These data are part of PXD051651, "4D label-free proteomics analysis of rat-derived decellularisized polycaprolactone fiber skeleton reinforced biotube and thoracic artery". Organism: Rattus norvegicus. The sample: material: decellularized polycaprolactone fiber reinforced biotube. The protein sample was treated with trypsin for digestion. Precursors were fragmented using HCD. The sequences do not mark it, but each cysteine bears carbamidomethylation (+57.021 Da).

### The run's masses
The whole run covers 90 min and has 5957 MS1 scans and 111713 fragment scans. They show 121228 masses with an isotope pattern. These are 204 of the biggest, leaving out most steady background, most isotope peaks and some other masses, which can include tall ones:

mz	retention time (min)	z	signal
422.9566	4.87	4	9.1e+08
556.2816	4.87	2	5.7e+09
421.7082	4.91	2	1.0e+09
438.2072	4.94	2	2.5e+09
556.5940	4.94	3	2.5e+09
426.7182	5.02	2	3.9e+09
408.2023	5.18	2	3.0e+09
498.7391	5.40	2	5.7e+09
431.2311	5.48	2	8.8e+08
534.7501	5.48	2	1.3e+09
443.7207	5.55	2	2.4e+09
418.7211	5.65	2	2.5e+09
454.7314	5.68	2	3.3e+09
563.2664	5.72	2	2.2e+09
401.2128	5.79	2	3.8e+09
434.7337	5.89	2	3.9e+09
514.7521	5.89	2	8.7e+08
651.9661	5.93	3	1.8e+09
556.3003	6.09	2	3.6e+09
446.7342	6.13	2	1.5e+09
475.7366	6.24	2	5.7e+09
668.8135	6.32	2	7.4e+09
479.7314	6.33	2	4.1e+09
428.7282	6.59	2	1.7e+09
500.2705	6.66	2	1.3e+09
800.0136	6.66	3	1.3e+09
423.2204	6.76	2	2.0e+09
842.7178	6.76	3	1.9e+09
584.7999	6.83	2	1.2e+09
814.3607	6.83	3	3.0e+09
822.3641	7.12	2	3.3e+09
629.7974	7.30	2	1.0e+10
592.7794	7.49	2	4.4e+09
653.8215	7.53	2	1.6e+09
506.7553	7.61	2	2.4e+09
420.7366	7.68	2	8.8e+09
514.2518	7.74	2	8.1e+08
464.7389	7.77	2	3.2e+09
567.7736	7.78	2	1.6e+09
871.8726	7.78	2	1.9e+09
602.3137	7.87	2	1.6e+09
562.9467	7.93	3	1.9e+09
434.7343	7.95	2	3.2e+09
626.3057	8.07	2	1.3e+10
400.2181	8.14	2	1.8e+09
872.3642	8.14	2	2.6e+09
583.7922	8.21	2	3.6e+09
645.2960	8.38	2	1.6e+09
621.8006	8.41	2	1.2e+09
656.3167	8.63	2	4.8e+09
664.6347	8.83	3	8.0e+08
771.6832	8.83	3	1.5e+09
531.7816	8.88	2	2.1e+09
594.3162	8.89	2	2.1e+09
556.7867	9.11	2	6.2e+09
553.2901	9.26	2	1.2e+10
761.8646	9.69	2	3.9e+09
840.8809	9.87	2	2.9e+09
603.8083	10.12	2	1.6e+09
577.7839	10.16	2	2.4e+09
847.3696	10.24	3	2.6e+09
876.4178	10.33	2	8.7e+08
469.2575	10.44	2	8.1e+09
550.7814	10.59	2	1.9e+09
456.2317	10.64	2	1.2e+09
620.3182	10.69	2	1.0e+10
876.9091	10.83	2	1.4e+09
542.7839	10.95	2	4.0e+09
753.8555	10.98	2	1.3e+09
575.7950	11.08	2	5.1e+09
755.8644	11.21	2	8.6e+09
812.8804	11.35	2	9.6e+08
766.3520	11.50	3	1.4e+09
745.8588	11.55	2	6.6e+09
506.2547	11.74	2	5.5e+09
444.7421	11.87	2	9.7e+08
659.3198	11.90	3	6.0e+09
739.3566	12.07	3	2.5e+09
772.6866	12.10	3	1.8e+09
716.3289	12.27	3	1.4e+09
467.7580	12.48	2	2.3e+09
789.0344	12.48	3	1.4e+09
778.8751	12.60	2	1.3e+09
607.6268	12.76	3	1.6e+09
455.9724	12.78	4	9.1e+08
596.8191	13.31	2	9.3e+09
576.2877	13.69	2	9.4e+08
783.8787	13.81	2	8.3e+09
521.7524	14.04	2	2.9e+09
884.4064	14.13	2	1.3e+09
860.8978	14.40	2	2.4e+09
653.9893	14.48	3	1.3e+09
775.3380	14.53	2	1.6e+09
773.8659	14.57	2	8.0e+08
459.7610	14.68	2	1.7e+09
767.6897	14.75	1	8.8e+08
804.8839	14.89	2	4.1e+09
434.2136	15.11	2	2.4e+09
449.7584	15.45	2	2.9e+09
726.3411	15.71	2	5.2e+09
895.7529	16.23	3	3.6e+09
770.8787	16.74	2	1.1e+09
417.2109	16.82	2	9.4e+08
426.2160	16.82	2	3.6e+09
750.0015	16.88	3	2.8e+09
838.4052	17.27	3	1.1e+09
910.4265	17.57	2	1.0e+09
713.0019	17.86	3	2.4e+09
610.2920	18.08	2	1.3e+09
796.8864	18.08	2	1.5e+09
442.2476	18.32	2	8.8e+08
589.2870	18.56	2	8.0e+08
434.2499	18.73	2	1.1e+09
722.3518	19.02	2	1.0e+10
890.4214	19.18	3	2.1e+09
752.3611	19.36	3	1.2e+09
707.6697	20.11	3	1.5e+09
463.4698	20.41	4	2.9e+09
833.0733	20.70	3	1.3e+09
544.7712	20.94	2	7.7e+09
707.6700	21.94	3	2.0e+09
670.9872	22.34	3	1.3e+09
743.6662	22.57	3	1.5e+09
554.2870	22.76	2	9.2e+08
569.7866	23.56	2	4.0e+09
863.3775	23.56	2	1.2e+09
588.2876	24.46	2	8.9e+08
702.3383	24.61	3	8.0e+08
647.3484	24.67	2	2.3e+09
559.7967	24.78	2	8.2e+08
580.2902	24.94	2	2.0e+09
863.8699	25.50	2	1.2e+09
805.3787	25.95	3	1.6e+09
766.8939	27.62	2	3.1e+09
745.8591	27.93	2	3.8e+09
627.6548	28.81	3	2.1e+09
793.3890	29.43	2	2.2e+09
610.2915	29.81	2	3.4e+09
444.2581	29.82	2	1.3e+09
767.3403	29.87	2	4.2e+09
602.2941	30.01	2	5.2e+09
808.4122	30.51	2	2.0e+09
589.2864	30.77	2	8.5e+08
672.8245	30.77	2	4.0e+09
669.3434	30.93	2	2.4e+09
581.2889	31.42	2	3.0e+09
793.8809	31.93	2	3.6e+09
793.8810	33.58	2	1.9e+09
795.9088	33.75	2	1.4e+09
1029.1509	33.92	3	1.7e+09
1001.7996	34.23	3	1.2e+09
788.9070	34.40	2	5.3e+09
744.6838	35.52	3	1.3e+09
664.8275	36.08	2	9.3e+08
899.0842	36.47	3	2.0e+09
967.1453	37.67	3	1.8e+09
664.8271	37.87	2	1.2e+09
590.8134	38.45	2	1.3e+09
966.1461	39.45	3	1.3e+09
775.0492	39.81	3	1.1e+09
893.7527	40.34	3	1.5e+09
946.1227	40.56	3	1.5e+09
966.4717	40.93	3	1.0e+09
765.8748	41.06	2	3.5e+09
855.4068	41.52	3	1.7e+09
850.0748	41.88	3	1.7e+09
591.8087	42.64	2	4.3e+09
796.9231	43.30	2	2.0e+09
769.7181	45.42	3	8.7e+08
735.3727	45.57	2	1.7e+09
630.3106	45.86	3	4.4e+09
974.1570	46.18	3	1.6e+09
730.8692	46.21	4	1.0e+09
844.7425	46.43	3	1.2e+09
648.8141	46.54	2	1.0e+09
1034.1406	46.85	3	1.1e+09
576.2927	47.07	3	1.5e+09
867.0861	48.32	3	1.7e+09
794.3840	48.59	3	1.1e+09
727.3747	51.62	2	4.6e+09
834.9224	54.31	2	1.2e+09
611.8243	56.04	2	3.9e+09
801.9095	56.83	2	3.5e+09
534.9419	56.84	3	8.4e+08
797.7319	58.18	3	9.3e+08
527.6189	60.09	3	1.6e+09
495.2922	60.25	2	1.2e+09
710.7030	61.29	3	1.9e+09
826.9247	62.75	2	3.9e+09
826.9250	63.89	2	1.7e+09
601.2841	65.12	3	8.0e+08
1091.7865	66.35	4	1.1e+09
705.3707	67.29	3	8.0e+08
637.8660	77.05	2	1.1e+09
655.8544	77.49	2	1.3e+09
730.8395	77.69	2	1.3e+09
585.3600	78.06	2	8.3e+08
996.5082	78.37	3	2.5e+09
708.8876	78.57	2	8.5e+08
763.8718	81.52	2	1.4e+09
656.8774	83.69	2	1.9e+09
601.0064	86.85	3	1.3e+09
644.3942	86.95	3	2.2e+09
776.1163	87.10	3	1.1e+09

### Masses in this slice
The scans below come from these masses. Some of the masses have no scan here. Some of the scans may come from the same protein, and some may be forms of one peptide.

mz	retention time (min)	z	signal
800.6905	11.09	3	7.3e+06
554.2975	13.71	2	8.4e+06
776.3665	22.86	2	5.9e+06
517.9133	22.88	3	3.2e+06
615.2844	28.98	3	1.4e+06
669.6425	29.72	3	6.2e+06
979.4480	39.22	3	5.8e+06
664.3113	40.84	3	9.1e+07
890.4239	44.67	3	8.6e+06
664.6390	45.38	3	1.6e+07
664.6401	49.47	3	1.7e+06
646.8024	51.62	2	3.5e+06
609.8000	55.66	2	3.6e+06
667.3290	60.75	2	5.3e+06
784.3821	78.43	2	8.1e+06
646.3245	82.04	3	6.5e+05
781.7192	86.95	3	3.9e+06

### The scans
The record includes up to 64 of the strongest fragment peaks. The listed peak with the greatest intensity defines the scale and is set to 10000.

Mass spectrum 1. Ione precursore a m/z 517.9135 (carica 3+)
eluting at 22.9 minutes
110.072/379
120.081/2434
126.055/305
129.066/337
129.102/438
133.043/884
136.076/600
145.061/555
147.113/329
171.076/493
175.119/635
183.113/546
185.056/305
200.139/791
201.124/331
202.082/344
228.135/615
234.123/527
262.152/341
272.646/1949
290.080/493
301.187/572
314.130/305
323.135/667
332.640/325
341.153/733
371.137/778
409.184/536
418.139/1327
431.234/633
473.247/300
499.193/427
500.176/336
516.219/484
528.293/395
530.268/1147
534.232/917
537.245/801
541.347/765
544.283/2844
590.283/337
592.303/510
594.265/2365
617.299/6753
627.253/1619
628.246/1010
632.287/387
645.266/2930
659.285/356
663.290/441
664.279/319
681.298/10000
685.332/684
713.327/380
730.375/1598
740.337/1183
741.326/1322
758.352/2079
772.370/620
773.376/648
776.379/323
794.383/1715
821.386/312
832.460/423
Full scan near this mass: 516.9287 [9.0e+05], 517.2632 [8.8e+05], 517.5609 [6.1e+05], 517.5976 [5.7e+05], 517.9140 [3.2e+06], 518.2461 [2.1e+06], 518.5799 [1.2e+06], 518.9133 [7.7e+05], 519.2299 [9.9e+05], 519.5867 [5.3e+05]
Explained peaks: 175.119 y1, 262.152 y2, 409.184 y3, 537.245 y4, 594.265 y5, 681.298 y6, 341.153 y6^2, 794.383 y7, 228.135 b2, 645.266 b5, 758.352 b6, 473.247 y4-CH4SO, 530.268 y5-CH4SO, 617.299 y6-CH4SO, 663.290 y6-H2O, 664.279 y6-NH3, 332.640 y6-NH3^2, 776.379 y7-H2O, 371.137 b3-NH3, 499.193 b4-H2O, 627.253 b5-H2O, 740.337 b6-H2O, 741.326 b6-NH3, 200.139 a2, 145.061 SG internal, 183.113 IS-H2O internal, 201.124 IS internal, 290.080 CE internal, 418.139 CEQ internal, 133.043 imm. C(cam)
ID: QVCEQLISGQM(+15.99)SR
Est. probability: 0.99
Other candidates: nothing close
From: Collagen type XII alpha 1 chain (Col12a1, A0A0G2KAJ7)

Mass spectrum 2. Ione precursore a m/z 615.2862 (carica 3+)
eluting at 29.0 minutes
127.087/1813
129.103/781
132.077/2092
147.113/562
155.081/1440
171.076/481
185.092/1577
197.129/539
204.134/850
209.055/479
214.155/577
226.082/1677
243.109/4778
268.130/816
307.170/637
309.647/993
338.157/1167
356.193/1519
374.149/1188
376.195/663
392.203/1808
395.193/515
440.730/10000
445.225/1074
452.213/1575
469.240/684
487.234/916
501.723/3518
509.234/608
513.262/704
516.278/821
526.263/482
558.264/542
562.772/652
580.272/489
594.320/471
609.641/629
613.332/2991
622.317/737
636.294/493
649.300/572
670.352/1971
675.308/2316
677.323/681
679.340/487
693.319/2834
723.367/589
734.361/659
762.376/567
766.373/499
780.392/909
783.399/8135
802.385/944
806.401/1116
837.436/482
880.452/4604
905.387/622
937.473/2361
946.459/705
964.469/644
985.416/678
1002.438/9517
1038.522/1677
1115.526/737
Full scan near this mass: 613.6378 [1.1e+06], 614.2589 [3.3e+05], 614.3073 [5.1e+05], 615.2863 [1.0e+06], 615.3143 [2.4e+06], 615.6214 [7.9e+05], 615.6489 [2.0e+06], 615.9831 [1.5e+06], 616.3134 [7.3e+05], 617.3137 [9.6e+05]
Explained peaks: 376.195 y3, 905.387 y7, 1002.438 y8, 501.723 y8^2, 1115.526 y9, 558.264 y9^2, 243.109 b2, 374.149 b3, 487.234 b4, 985.416 y8-NH3, 226.082 b2-NH3, 356.193 LNQ internal
ID: NQMLNQIPNDYHSNR
Est. probability: 0.99
Other candidates: nothing close
From: Collagen type XII alpha 1 chain (Col12a1, A0A0G2KAJ7)

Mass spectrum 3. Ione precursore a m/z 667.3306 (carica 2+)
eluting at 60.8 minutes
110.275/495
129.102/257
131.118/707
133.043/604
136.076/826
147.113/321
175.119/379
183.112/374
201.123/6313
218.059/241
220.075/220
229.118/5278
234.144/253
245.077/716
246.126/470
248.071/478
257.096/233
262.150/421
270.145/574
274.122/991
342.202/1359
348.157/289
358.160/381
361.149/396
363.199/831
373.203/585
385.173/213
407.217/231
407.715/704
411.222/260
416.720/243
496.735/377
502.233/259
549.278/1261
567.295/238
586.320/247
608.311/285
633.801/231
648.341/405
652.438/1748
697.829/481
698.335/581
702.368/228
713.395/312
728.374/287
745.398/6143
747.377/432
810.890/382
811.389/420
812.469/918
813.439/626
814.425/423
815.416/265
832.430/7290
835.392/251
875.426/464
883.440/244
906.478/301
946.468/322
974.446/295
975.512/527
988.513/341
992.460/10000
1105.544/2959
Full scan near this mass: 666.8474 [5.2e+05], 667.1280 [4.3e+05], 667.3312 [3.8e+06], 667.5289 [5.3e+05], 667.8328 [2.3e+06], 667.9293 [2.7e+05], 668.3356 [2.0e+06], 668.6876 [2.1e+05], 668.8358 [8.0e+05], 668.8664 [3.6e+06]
Explained peaks: 175.119 y1, 262.150 y2, 363.199 y3, 549.278 y4, 648.341 y5, 745.398 y6, 373.203 y6^2, 832.430 y7, 416.720 y7^2, 992.460 y8, 496.735 y8^2, 1105.544 y9, 229.118 b2, 342.202 b3, 502.233 b4, 728.374 y6-NH3, 814.425 y7-H2O, 407.715 y7-H2O^2, 974.446 y8-H2O, 201.123 a2, 220.075 CS-CO internal, 246.126 IC-CO internal, 248.071 CS internal, 274.122 IC internal, 133.043 imm. C(cam)
ID: DIICSPVWTSR
Est. probability: 0.99
Other candidates: nothing close
From: Collagen type XII alpha 1 chain (Col12a1, A0A0G2KAJ7)

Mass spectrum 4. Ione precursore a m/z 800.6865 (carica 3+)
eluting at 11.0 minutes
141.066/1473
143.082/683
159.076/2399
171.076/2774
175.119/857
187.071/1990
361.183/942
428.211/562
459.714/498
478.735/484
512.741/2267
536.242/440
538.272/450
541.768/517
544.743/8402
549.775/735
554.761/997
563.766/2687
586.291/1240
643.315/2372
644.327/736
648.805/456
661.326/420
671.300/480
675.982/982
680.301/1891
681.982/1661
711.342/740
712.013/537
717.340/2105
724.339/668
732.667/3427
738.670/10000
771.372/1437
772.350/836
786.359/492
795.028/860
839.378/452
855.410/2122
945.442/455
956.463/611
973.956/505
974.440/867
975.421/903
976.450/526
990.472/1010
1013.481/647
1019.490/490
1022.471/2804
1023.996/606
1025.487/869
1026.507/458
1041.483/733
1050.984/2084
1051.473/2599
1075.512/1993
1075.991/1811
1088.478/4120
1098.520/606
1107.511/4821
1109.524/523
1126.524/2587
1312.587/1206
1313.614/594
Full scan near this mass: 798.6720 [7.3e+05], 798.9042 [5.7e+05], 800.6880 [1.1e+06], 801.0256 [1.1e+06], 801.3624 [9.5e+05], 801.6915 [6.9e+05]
Explained peaks: 175.119 y1, 361.183 y3, 586.291 y5, 643.315 y6, 771.372 y7, 459.714 y8^2, 975.421 y9, 1088.478 y10, 544.743 y10^2, 680.301 y13^2, 945.442 y18^2, 973.956 y19^2, 1022.471 y20^2, 1050.984 y21^2, 1107.511 y22^2, 738.670 y22^3, 187.071 b2, 724.339 b8, 1041.483 b11, 1312.587 b14, 512.741 y10-CH4SO^2, 671.300 y13-H2O^2, 990.472 y20-CH4SO^2, 159.076 a2, 1013.481 a11, 795.028 precursor-NH3^3, 143.082 P(+15.99)G-CO internal, 171.076 P(+15.99)G internal, 538.272 P(+15.99)GPGGR internal
ID: GEP(+15.99)GPGGRP(+15.99)GFP(+15.99)GTP(+15.99)GM(+15.99)QGPQGER
Est. probability: 0.40
Other candidates: nothing close
From: Collagen type XII alpha 1 chain (Col12a1, A0A0G2KAJ7), if the peptide is right

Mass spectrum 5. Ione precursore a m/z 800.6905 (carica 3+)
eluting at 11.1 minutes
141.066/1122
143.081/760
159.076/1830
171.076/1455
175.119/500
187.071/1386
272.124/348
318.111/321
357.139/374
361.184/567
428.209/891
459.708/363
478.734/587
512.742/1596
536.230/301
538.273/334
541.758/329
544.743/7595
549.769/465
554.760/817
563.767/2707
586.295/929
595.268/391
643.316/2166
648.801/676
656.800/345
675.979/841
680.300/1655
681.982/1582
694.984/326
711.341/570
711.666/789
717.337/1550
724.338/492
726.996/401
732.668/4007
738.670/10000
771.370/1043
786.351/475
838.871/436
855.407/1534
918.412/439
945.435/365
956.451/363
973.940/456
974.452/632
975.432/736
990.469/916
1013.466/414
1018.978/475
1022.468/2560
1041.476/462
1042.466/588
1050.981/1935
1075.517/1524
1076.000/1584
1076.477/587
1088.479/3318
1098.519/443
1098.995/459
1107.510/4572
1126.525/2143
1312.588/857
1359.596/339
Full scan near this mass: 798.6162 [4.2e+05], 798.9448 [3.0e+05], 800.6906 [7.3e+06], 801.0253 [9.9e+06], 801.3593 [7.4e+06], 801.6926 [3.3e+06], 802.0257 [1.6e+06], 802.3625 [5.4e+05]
Explained peaks: 175.119 y1, 361.184 y3, 586.295 y5, 643.316 y6, 771.370 y7, 918.412 y8, 459.708 y8^2, 975.432 y9, 1088.479 y10, 544.743 y10^2, 595.268 y11^2, 1359.596 y13, 680.300 y13^2, 838.871 y16^2, 945.435 y18^2, 973.940 y19^2, 1022.468 y20^2, 1050.981 y21^2, 1107.510 y22^2, 738.670 y22^3, 187.071 b2, 357.139 b4, 724.338 b8, 1041.476 b11, 1312.588 b14, 656.800 b14^2, 512.742 y10-CH4SO^2, 536.230 y10-NH3^2, 990.469 y20-CH4SO^2, 1013.466 y20-H2O^2, 1018.978 y21-CH4SO^2, 1042.466 y21-NH3^2, 1098.995 y22-NH3^2, 159.076 a2, 272.124 a3, 143.081 P(+15.99)G-CO internal, 171.076 P(+15.99)G internal, 318.111 P(+15.99)GM(+15.99) internal, 538.273 P(+15.99)GPGGR internal
ID: GEP(+15.99)GPGGRP(+15.99)GFP(+15.99)GTP(+15.99)GM(+15.99)QGPQGER
Est. probability: 0.75
Other candidates: nothing close
From: Collagen type XII alpha 1 chain (Col12a1, A0A0G2KAJ7), if the peptide is right

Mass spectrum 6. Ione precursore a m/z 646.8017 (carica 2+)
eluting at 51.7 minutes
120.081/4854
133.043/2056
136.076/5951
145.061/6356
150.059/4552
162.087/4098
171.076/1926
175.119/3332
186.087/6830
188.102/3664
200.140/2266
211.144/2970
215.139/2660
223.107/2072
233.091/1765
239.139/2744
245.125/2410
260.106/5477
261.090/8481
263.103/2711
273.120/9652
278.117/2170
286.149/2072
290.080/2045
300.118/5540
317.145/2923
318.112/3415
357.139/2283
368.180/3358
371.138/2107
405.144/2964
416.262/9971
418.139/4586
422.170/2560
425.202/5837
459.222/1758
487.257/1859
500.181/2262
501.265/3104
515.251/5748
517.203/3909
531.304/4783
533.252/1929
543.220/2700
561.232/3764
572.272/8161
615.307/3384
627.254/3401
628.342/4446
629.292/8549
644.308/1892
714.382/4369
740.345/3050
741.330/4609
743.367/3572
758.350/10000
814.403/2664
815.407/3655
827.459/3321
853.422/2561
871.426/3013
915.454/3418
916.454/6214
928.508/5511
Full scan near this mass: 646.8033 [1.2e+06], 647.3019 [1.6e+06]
Against scan 1, the neutral mass is about 259.13 Da lighter. The peaks in common include scan 1's b6. Moved by the same mass: scan 1's y3 to 150.059 (y1 here), y4 to 278.117 (y2 here), y6 to 422.170 (y4 here).
Explained peaks: 150.059 y1, 278.117 y2, 422.170 y4, 517.203 b4, 758.350 b6, 871.426 b7, 260.106 y2-H2O, 261.090 y2-NH3, 318.112 y3-NH3, 405.144 y4-NH3, 371.138 b3-NH3, 500.181 b4-NH3, 627.254 b5-H2O, 740.345 b6-H2O, 741.330 b6-NH3, 853.422 b7-H2O, 200.140 a2, 273.120 SGQ internal, 418.139 CEQ internal, 133.043 imm. C(cam)
ID: QVCEQLISGQM
Est. probability: 0.99
Other candidates: nothing close
From: Collagen type XII alpha 1 chain (Col12a1, A0A0G2KAJ7)

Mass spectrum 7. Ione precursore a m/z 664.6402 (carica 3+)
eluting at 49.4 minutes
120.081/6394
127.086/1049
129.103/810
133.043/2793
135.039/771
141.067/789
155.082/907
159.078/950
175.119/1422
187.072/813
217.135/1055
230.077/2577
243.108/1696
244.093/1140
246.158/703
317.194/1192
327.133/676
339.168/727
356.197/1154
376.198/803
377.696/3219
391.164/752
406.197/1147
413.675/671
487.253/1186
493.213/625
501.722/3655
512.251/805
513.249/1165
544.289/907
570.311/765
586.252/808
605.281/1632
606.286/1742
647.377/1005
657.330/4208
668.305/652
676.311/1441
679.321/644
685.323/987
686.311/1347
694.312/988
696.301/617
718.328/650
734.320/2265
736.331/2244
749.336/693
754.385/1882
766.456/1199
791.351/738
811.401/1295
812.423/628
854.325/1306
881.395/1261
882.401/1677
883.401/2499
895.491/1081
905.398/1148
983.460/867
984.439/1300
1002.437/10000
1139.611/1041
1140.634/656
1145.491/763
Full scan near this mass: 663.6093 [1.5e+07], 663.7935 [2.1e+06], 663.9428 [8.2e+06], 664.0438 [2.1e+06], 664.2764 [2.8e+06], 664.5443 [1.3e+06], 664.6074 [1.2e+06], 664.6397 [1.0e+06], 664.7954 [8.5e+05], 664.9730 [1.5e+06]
Compared with scan 2, this peptide measures about 148.06 Da heavier. Recurring here: that scan's y3, y7, y8 and y8^2. Shifted by that mass: that scan's b2 to 391.164 (b3 here).
Explained peaks: 175.119 y1, 376.198 y3, 513.249 y4, 676.311 y5, 791.351 y6, 905.398 y7, 1002.437 y8, 501.722 y8^2, 679.321 y11^2, 391.164 b3, 749.336 b6, 984.439 y8-H2O, 493.213 y8-NH3^2, 327.133 PND internal, 356.197 LNQ internal, 120.081 imm. F
ID: FN(+0.98)QMLNQIPNDYHSNR
Est. probability: 0.95
Other candidates: nothing close
From: Collagen type XII alpha 1 chain (Col12a1, A0A0G2KAJ7)

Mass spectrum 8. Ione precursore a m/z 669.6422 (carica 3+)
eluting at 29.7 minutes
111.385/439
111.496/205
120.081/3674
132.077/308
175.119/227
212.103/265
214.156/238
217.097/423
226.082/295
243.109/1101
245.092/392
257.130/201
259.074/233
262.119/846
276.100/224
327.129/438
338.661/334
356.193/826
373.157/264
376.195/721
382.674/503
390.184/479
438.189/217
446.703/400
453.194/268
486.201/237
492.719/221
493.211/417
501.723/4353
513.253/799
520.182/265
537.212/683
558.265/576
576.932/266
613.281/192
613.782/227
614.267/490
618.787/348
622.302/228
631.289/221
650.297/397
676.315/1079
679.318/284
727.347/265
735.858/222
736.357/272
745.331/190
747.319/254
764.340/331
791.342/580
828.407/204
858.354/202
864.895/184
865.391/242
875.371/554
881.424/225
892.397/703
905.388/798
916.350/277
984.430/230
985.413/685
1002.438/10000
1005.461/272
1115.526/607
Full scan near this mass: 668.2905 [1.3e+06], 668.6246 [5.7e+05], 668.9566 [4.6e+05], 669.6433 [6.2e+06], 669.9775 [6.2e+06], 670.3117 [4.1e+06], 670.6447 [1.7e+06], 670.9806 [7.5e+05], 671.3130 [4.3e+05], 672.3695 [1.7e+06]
Against scan 7, this peptide measures about 15.01 Da heavier. Shared peaks include that scan's y3, y4, y5, y6, y7, y8, y8^2 and y11^2. Shifted by that mass: that scan's b6 to 764.340.
Explained peaks: 175.119 y1, 376.195 y3, 513.253 y4, 257.130 y4^2, 676.315 y5, 338.661 y5^2, 791.342 y6, 905.388 y7, 453.194 y7^2, 1002.438 y8, 501.723 y8^2, 1115.526 y9, 558.265 y9^2, 679.318 y11^2, 735.858 y12^2, 262.119 b2, 537.212 b4, 650.297 b5, 764.340 b6, 892.397 b7, 984.430 y8-H2O, 985.413 y8-NH3, 492.719 y8-H2O^2, 493.211 y8-NH3^2, 613.782 y10-NH3^2, 727.347 y12-NH3^2, 864.895 y14-NH3^2, 245.092 b2-NH3, 520.182 b4-NH3, 747.319 b6-NH3, 875.371 b7-NH3, 622.302 a5, 212.103 PN internal, 243.109 NQ internal, 276.100 QM(+15.99) internal, 327.129 PND internal, 356.193 LNQ internal, 120.081 imm. F, 736.357 y12^2 iso1, 865.391 y14-NH3^2 iso1
ID: FNQM(+15.99)LNQIPNDYHSNR
Est. probability: 0.99
Other candidates: nothing close
From: Collagen type XII alpha 1 chain (Col12a1, A0A0G2KAJ7)

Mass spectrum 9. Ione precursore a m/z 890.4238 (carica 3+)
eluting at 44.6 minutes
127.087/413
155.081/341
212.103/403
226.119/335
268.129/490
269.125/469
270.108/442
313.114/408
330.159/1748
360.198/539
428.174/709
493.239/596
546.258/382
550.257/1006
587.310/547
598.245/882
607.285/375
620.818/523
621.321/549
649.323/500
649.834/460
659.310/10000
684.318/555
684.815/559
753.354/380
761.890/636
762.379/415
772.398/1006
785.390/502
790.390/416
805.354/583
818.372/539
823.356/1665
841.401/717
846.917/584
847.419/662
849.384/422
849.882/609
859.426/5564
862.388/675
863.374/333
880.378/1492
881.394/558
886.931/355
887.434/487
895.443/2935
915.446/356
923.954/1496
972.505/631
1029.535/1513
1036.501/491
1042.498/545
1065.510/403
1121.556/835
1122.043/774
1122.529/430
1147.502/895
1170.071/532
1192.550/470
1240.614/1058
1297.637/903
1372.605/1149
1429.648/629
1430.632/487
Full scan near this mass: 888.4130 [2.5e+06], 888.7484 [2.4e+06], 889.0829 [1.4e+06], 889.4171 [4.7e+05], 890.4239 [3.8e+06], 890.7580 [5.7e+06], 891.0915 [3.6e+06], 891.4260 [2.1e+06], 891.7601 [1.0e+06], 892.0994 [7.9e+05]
Explained peaks: 360.198 y3, 546.258 y5, 659.310 y6, 330.159 y6^2, 772.398 y7, 859.426 y8, 972.505 y9, 1029.535 y10, 1240.614 y12, 620.818 y12^2, 1297.637 y13, 649.323 y13^2, 761.890 y15^2, 790.390 y16^2, 846.917 y17^2, 895.443 y18^2, 923.954 y19^2, 1036.501 y21^2, 1121.556 y23^2, 1170.071 y24^2, 428.174 b5, 598.245 b7, 823.356 b9, 880.378 b10, 1147.502 b13, 1372.605 b15, 1429.648 b16, 841.401 y8-H2O, 886.931 y18-NH3^2, 915.446 y19-NH3^2, 313.114 b4-H2O, 805.354 b9-H2O, 127.087 GP-CO internal, 155.081 GP internal, 212.103 PN internal, 226.119 PQ internal, 268.129 GPP(+15.99) internal, 269.125 GPN internal, 493.239 PP(+15.99)GPQ internal, 550.257 PP(+15.99)GPQG internal, 621.321 y12^2 iso1, 847.419 y17^2 iso1, 887.434 y18-NH3^2 iso1
ID: GDTGPP(+15.99)GPQGPP(+15.99)GPQGPNGLSIP(+15.99)GEQGR
Est. probability: 0.70
Other candidates: nothing close
From: Collagen type XII alpha 1 chain (Col12a1, A0A0G2KAJ7), if the peptide is right

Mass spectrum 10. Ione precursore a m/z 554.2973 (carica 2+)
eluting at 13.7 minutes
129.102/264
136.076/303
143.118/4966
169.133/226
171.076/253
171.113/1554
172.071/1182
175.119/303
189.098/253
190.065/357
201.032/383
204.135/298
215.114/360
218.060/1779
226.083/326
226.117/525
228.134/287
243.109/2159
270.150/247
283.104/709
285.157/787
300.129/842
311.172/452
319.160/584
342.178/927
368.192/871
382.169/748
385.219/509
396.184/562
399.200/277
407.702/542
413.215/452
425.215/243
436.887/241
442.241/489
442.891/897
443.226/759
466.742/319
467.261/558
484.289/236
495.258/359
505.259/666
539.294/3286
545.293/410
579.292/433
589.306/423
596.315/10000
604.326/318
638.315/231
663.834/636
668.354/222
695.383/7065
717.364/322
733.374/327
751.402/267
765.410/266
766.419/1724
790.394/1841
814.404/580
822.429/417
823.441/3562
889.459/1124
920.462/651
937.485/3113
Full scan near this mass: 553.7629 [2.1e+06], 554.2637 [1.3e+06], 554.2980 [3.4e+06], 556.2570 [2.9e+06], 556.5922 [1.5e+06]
Explained peaks: 175.119 y1, 442.241 y4, 539.294 y5, 596.315 y6, 695.383 y7, 766.419 y8, 823.441 y9, 937.485 y10, 171.113 b2, 285.157 b3, 342.178 b4, 413.215 b5, 425.215 y4-NH3, 579.292 y6-NH3, 920.462 y10-NH3, 396.184 b5-NH3, 495.258 b6-NH3, 143.118 a2, 385.219 a5, 545.293 precursor-H2O^2, 171.076 P(+15.99)G internal, 172.071 NG internal, 228.134 IN internal, 243.109 NGA internal
ID: GINGAVGPP(+15.99)GPR
Est. probability: 0.70
Other candidates: nothing close
From: Collagen type XII alpha 1 chain (Col12a1, A0A0G2KAJ7), if the peptide is right

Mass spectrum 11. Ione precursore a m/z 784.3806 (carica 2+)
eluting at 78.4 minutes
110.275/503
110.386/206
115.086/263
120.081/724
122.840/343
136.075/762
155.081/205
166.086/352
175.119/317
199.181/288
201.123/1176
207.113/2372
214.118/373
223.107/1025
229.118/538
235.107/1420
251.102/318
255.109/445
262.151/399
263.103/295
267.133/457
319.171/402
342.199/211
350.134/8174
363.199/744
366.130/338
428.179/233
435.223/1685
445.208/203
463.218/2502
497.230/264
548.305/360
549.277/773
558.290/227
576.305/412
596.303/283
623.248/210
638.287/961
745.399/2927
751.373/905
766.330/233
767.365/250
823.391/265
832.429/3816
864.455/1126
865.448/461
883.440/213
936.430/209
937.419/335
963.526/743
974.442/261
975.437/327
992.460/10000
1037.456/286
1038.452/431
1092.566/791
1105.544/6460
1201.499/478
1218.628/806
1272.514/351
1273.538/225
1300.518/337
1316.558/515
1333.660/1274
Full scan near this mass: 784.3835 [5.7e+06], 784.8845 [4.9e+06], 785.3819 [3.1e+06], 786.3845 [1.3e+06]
Against scan 3, the neutral mass is about 234.10 Da heavier. The peaks in common include that scan's y1, y2, y3, y4, y6, y7, y8 and y9. Shifted by that mass: scan 3's b2 to 463.218 (b4 here), b3 to 576.305 (b5 here).
Explained peaks: 175.119 y1, 262.151 y2, 363.199 y3, 549.277 y4, 745.399 y6, 832.429 y7, 992.460 y8, 1105.544 y9, 1218.628 y10, 1333.660 y11, 235.107 b2, 350.134 b3, 463.218 b4, 576.305 b5, 974.442 y8-H2O, 975.437 y8-NH3, 445.208 b4-H2O, 558.290 b5-H2O, 207.113 a2, 435.223 a4, 548.305 a5, 201.123 DI-CO internal, 229.118 DI internal, 263.103 FD internal, 342.199 DII internal, 120.081 imm. F
ID: SFDIICSPVWTSR
Est. probability: 0.99
Other candidates: nothing close
From: Collagen type XII alpha 1 chain (Col12a1, A0A0G2KAJ7)

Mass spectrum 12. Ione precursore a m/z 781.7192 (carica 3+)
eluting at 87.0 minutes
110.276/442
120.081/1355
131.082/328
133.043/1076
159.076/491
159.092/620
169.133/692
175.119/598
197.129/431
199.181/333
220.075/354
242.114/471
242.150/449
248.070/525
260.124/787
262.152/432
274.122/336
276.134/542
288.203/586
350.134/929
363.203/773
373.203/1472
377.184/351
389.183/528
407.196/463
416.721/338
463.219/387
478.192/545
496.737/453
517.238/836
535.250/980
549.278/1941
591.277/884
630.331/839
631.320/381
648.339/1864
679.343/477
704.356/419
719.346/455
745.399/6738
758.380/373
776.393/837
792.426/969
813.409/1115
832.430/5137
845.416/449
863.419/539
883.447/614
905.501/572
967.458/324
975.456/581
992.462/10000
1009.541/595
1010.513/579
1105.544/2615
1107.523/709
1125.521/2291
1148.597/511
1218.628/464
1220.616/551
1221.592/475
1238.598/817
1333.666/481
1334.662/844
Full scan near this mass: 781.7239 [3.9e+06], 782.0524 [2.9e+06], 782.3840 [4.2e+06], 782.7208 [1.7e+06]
Compared with scan 11, this peptide measures about 775.39 Da heavier. Shared peaks include that scan's y3, y4, y6, y7, y8, y9, y10 and y11. Moved by the same mass: scan 11's b3 to 1125.521 (b10 here), b4 to 1238.598 (b11 here).
Explained peaks: 175.119 y1, 262.152 y2, 363.203 y3, 549.278 y4, 745.399 y6, 373.203 y6^2, 832.430 y7, 416.721 y7^2, 992.462 y8, 496.737 y8^2, 1105.544 y9, 1218.628 y10, 1333.666 y11, 159.076 b2, 260.124 b3, 407.196 b4, 535.250 b5, 648.339 b6, 776.393 b7, 863.419 b8, 1125.521 b10, 1238.598 b11, 242.114 b3-H2O, 389.183 b4-H2O, 517.238 b5-H2O, 630.331 b6-H2O, 758.380 b7-H2O, 845.416 b8-H2O, 1107.523 b10-H2O, 1221.592 b11-NH3, 1334.662 b12-NH3, 131.082 a2, 169.133 PV-CO internal, 197.129 PV internal, 220.075 CS-CO internal, 242.150 QI internal, 248.070 CS internal, 274.122 IC internal, 276.134 FQ internal, 350.134 SFD internal, 377.184 TFQ internal, 463.219 SFDI internal, 478.192 QSFD internal, 120.081 imm. F, 133.043 imm. C(cam), 159.092 imm. W
ID: SATFQIQSFDIICSPVWTSR
Est. probability: 0.99
Other candidates: nothing close
From: Collagen type XII alpha 1 chain (Col12a1, A0A0G2KAJ7)
Another precursor seems to contribute: KVDNELNPVWNEILEFDLR (3+), giving 288.203 y2, 679.343 y5, 792.426 y6, 813.409 b7, 1148.597 y9

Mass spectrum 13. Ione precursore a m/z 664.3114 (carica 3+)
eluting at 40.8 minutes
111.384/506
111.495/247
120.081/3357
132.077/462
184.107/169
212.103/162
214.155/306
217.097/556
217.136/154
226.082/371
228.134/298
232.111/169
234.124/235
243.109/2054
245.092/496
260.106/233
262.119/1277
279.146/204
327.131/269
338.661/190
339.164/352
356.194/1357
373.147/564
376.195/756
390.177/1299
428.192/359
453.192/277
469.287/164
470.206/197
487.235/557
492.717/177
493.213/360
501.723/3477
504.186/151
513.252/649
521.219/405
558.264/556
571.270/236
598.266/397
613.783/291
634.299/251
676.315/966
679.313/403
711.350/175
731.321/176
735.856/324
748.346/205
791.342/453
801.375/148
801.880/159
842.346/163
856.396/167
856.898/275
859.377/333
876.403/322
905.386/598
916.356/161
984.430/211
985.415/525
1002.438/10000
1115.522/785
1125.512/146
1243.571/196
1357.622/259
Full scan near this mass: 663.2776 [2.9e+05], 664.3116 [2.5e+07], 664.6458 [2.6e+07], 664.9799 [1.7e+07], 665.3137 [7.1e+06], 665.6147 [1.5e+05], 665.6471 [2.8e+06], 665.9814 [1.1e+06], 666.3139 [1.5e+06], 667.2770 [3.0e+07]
Against scan 7, the neutral mass is about 0.99 Da lighter. Recurring here: that scan's y3, y4, y5, y6, y7, y8, y8^2 and y11^2. Shifted by that mass: that scan's b3 to 390.177, b6 to 748.346.
Explained peaks: 376.195 y3, 513.252 y4, 676.315 y5, 338.661 y5^2, 791.342 y6, 905.386 y7, 453.192 y7^2, 1002.438 y8, 501.723 y8^2, 1115.522 y9, 558.264 y9^2, 1243.571 y10, 1357.622 y11, 679.313 y11^2, 735.856 y12^2, 801.375 y13^2, 262.119 b2, 390.177 b3, 521.219 b4, 634.299 b5, 748.346 b6, 876.403 b7, 984.430 y8-H2O, 985.415 y8-NH3, 492.717 y8-H2O^2, 493.213 y8-NH3^2, 613.783 y10-NH3^2, 856.396 y14-H2O^2, 856.898 y14-NH3^2, 245.092 b2-NH3, 373.147 b3-NH3, 504.186 b4-NH3, 731.321 b6-NH3, 859.377 b7-NH3, 234.124 a2, 184.107 PN-CO internal, 212.103 PN internal, 228.134 LN internal, 232.111 QM-CO internal, 243.109 NQ internal, 260.106 QM internal, 327.131 PND internal, 356.194 LNQ internal, 487.235 NQML internal, 120.081 imm. F, 801.880 y13^2 iso1
ID: FNQMLNQIPNDYHSNR
Est. probability: 0.99
Other candidates: nothing close
From: Collagen type XII alpha 1 chain (Col12a1, A0A0G2KAJ7)

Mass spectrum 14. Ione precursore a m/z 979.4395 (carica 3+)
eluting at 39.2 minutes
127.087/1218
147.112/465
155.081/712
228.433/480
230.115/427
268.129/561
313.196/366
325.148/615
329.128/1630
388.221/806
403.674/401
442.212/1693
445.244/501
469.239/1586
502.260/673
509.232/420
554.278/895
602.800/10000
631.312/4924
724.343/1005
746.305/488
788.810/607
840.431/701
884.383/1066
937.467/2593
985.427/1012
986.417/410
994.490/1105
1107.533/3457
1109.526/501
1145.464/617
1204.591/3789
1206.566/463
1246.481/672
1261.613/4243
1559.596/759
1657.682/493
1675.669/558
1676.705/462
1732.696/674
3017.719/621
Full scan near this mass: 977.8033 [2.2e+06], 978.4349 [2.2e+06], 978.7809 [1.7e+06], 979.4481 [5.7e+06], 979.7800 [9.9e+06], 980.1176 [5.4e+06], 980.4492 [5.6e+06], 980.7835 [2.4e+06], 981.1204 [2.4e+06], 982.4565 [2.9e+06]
Explained peaks: 147.112 y1, 388.221 y4, 445.244 y5, 502.260 y6, 840.431 y10, 937.467 y11, 469.239 y11^2, 994.490 y12, 1107.533 y13, 554.278 y13^2, 1204.591 y14, 602.800 y14^2, 1261.613 y15, 631.312 y15^2, 329.128 b3, 442.212 b4, 724.343 b7, 884.383 b8, 985.427 b9, 1145.464 b10, 1246.481 b11, 1675.669 b15, 1732.696 b16, 1559.596 b14-NH3, 1657.682 b15-H2O, 127.087 GP-CO internal, 155.081 GP internal, 230.115 TQ internal, 268.129 GPP(+15.99) internal, 325.148 GPP(+15.99)G internal
ID: CPALPNACTCTQDSVGPP(+15.99)GPP(+15.99)GPAGGP(+15.99)GAK
Est. probability: 0.70
Other candidates: nothing close
From: Collagen type XII alpha 1 chain (Col12a1, A0A0G2KAJ7), if the peptide is right

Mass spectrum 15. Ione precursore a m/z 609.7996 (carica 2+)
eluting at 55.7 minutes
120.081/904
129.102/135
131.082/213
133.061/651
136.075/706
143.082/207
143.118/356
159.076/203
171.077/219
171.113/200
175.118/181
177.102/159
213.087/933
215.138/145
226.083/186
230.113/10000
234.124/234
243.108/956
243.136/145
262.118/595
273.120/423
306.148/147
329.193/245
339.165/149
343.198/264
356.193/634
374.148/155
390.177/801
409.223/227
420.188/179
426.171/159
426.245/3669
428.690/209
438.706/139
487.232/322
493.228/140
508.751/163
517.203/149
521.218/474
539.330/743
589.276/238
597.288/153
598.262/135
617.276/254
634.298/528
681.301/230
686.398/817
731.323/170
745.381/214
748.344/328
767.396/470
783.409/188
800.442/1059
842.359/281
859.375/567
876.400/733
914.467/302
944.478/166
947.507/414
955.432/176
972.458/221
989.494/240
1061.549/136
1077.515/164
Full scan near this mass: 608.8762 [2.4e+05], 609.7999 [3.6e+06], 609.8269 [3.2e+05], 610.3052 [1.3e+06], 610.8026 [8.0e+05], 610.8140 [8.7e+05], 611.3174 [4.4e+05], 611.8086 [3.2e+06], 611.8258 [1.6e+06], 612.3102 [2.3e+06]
Relative to scan 13, the neutral mass is about 772.33 Da lighter. Recurring here: scan 13's b2, b3, b4, b5, b6 and b7. Shifted by that mass: scan 13's y7 to 133.061 (y1 here), y8 to 230.113 (y2 here), y9 to 343.198 (y3 here).
Explained peaks: 133.061 y1, 230.113 y2, 343.198 y3, 262.118 b2, 390.177 b3, 521.218 b4, 634.298 b5, 748.344 b6, 876.400 b7, 989.494 b8, 213.087 y2-NH3, 617.276 b5-NH3, 731.323 b6-NH3, 859.375 b7-NH3, 972.458 b8-NH3, 234.124 a2, 243.108 NQ internal, 356.193 LNQ internal, 374.148 NQM internal, 487.232 NQML internal, 120.081 imm. F
ID: FNQMLNQIPN
Est. probability: 0.99
Other candidates: nothing close
From: Collagen type XII alpha 1 chain (Col12a1, A0A0G2KAJ7)

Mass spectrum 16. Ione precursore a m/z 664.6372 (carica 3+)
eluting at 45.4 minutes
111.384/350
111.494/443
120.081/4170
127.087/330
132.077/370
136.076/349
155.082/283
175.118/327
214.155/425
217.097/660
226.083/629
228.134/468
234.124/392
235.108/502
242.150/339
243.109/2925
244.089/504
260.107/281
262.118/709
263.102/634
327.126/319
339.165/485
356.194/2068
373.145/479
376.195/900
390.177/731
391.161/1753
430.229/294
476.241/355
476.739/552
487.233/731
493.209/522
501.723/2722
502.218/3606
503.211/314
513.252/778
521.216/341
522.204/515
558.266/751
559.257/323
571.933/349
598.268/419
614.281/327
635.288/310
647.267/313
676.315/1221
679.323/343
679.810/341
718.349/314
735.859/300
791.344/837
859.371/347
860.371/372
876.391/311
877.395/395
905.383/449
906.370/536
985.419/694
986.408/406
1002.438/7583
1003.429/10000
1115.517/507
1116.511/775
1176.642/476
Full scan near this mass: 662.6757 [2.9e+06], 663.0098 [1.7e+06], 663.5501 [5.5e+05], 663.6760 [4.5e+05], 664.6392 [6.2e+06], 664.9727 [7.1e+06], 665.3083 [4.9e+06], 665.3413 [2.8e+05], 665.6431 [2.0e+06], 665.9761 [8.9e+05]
The same precursor as scan 7, but 4 min earlier. The peaks in common include scan 7's y3, y4, y5, y6, y7, y8, y8^2 and y11^2.
Explained peaks: 175.118 y1, 376.195 y3, 513.252 y4, 676.315 y5, 791.344 y6, 905.383 y7, 1002.438 y8, 501.723 y8^2, 1115.517 y9, 558.266 y9^2, 679.323 y11^2, 735.859 y12^2, 263.102 b2, 391.161 b3, 522.204 b4, 635.288 b5, 877.395 b7, 985.419 y8-NH3, 493.209 y8-NH3^2, 373.145 b3-H2O, 859.371 b7-H2O, 860.371 b7-NH3, 235.108 a2, 214.155 QI-CO internal, 228.134 LN internal, 242.150 QI internal, 243.109 NQ internal, 260.107 QM internal, 356.194 LNQ internal, 487.233 QMLN internal, 120.081 imm. F, 136.076 imm. Y
ID: FN(+0.98)QMLNQIPNDYHSNR
Est. probability: 0.90
Other candidates: nothing close
From: Collagen type XII alpha 1 chain (Col12a1, A0A0G2KAJ7)

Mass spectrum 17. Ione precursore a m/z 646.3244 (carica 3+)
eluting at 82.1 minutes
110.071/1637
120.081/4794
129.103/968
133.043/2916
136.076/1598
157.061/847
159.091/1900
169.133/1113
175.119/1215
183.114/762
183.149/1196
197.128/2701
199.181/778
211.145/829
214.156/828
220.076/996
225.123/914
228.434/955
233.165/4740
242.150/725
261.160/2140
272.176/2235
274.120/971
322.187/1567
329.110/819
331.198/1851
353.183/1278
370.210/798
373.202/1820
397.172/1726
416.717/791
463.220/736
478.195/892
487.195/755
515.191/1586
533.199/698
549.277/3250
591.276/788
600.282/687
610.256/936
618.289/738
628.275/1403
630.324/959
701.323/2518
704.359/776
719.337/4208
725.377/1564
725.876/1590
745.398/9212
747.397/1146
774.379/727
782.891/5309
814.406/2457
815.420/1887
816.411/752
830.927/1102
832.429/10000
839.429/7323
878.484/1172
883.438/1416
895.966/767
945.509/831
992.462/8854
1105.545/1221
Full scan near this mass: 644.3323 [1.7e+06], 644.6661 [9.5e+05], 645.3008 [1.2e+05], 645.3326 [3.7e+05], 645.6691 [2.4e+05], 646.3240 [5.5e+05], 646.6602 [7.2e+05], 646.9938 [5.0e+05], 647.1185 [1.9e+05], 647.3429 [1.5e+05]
Against scan 11, this peptide measures about 369.20 Da heavier. Shared peaks include scan 11's y1, y4, y6 and y8. Moved by the same mass: that scan's b3 to 719.337 (b6 here), b4 to 832.429 (b7 here), b5 to 945.509 (b8 here).
Explained peaks: 175.119 y1, 549.277 y4, 745.398 y6, 373.202 y6^2, 416.717 y7^2, 992.462 y8, 242.150 b2, 370.210 b3, 719.337 b6, 832.429 b7, 945.509 b8, 1105.545 b9, 225.123 b2-NH3, 353.183 b3-NH3, 701.323 b6-H2O, 814.406 b7-H2O, 214.156 a2, 169.133 PV-CO internal, 197.128 PV internal, 274.120 IC internal, 463.220 SFDI internal, 478.195 QSFD internal, 120.081 imm. F, 133.043 imm. C(cam), 159.091 imm. W
ID: QIQSFDIICSPVWTSR
Est. probability: 0.99
Other candidates: nothing close
From: Collagen type XII alpha 1 chain (Col12a1, A0A0G2KAJ7)

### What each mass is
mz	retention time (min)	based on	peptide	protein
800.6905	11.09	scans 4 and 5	GEP(+15.99)GPGGRP(+15.99)GFP(+15.99)GTP(+15.99)GM(+15.99)QGPQGER (uncertain)	Col12a1, if the peptide is right
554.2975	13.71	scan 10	GINGAVGPP(+15.99)GPR (uncertain)	Col12a1, if the peptide is right
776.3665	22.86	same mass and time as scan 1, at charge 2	QVCEQLISGQM(+15.99)SR	Col12a1
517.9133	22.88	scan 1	QVCEQLISGQM(+15.99)SR	Col12a1
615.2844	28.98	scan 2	NQMLNQIPNDYHSNR	Col12a1
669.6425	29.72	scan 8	FNQM(+15.99)LNQIPNDYHSNR	Col12a1
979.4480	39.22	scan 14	CPALPNACTCTQDSVGPP(+15.99)GPP(+15.99)GPAGGP(+15.99)GAK (uncertain)	Col12a1, if the peptide is right
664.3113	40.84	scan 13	FNQMLNQIPNDYHSNR	Col12a1
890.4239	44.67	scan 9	GDTGPP(+15.99)GPQGPP(+15.99)GPQGPNGLSIP(+15.99)GEQGR (uncertain)	Col12a1, if the peptide is right
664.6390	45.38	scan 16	FN(+0.98)QMLNQIPNDYHSNR	Col12a1
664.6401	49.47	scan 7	FN(+0.98)QMLNQIPNDYHSNR	Col12a1
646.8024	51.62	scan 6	QVCEQLISGQM	Col12a1
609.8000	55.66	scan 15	FNQMLNQIPN	Col12a1
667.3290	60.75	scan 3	DIICSPVWTSR	Col12a1
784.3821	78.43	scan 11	SFDIICSPVWTSR	Col12a1
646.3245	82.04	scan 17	QIQSFDIICSPVWTSR	Col12a1
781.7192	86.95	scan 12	SATFQIQSFDIICSPVWTSR	Col12a1

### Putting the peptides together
- Scans 1, 2, 3, 6, 7, 8, 11, 12, 13, 15, 16 and 17: 9 peptides of Collagen type XII alpha 1 chain (Col12a1, A0A0G2KAJ7). These scans cover residues 2699-2718 and 2911-2939 of its 3064 residues. Scans 4, 5, 9, 10 and 14 may belong here too.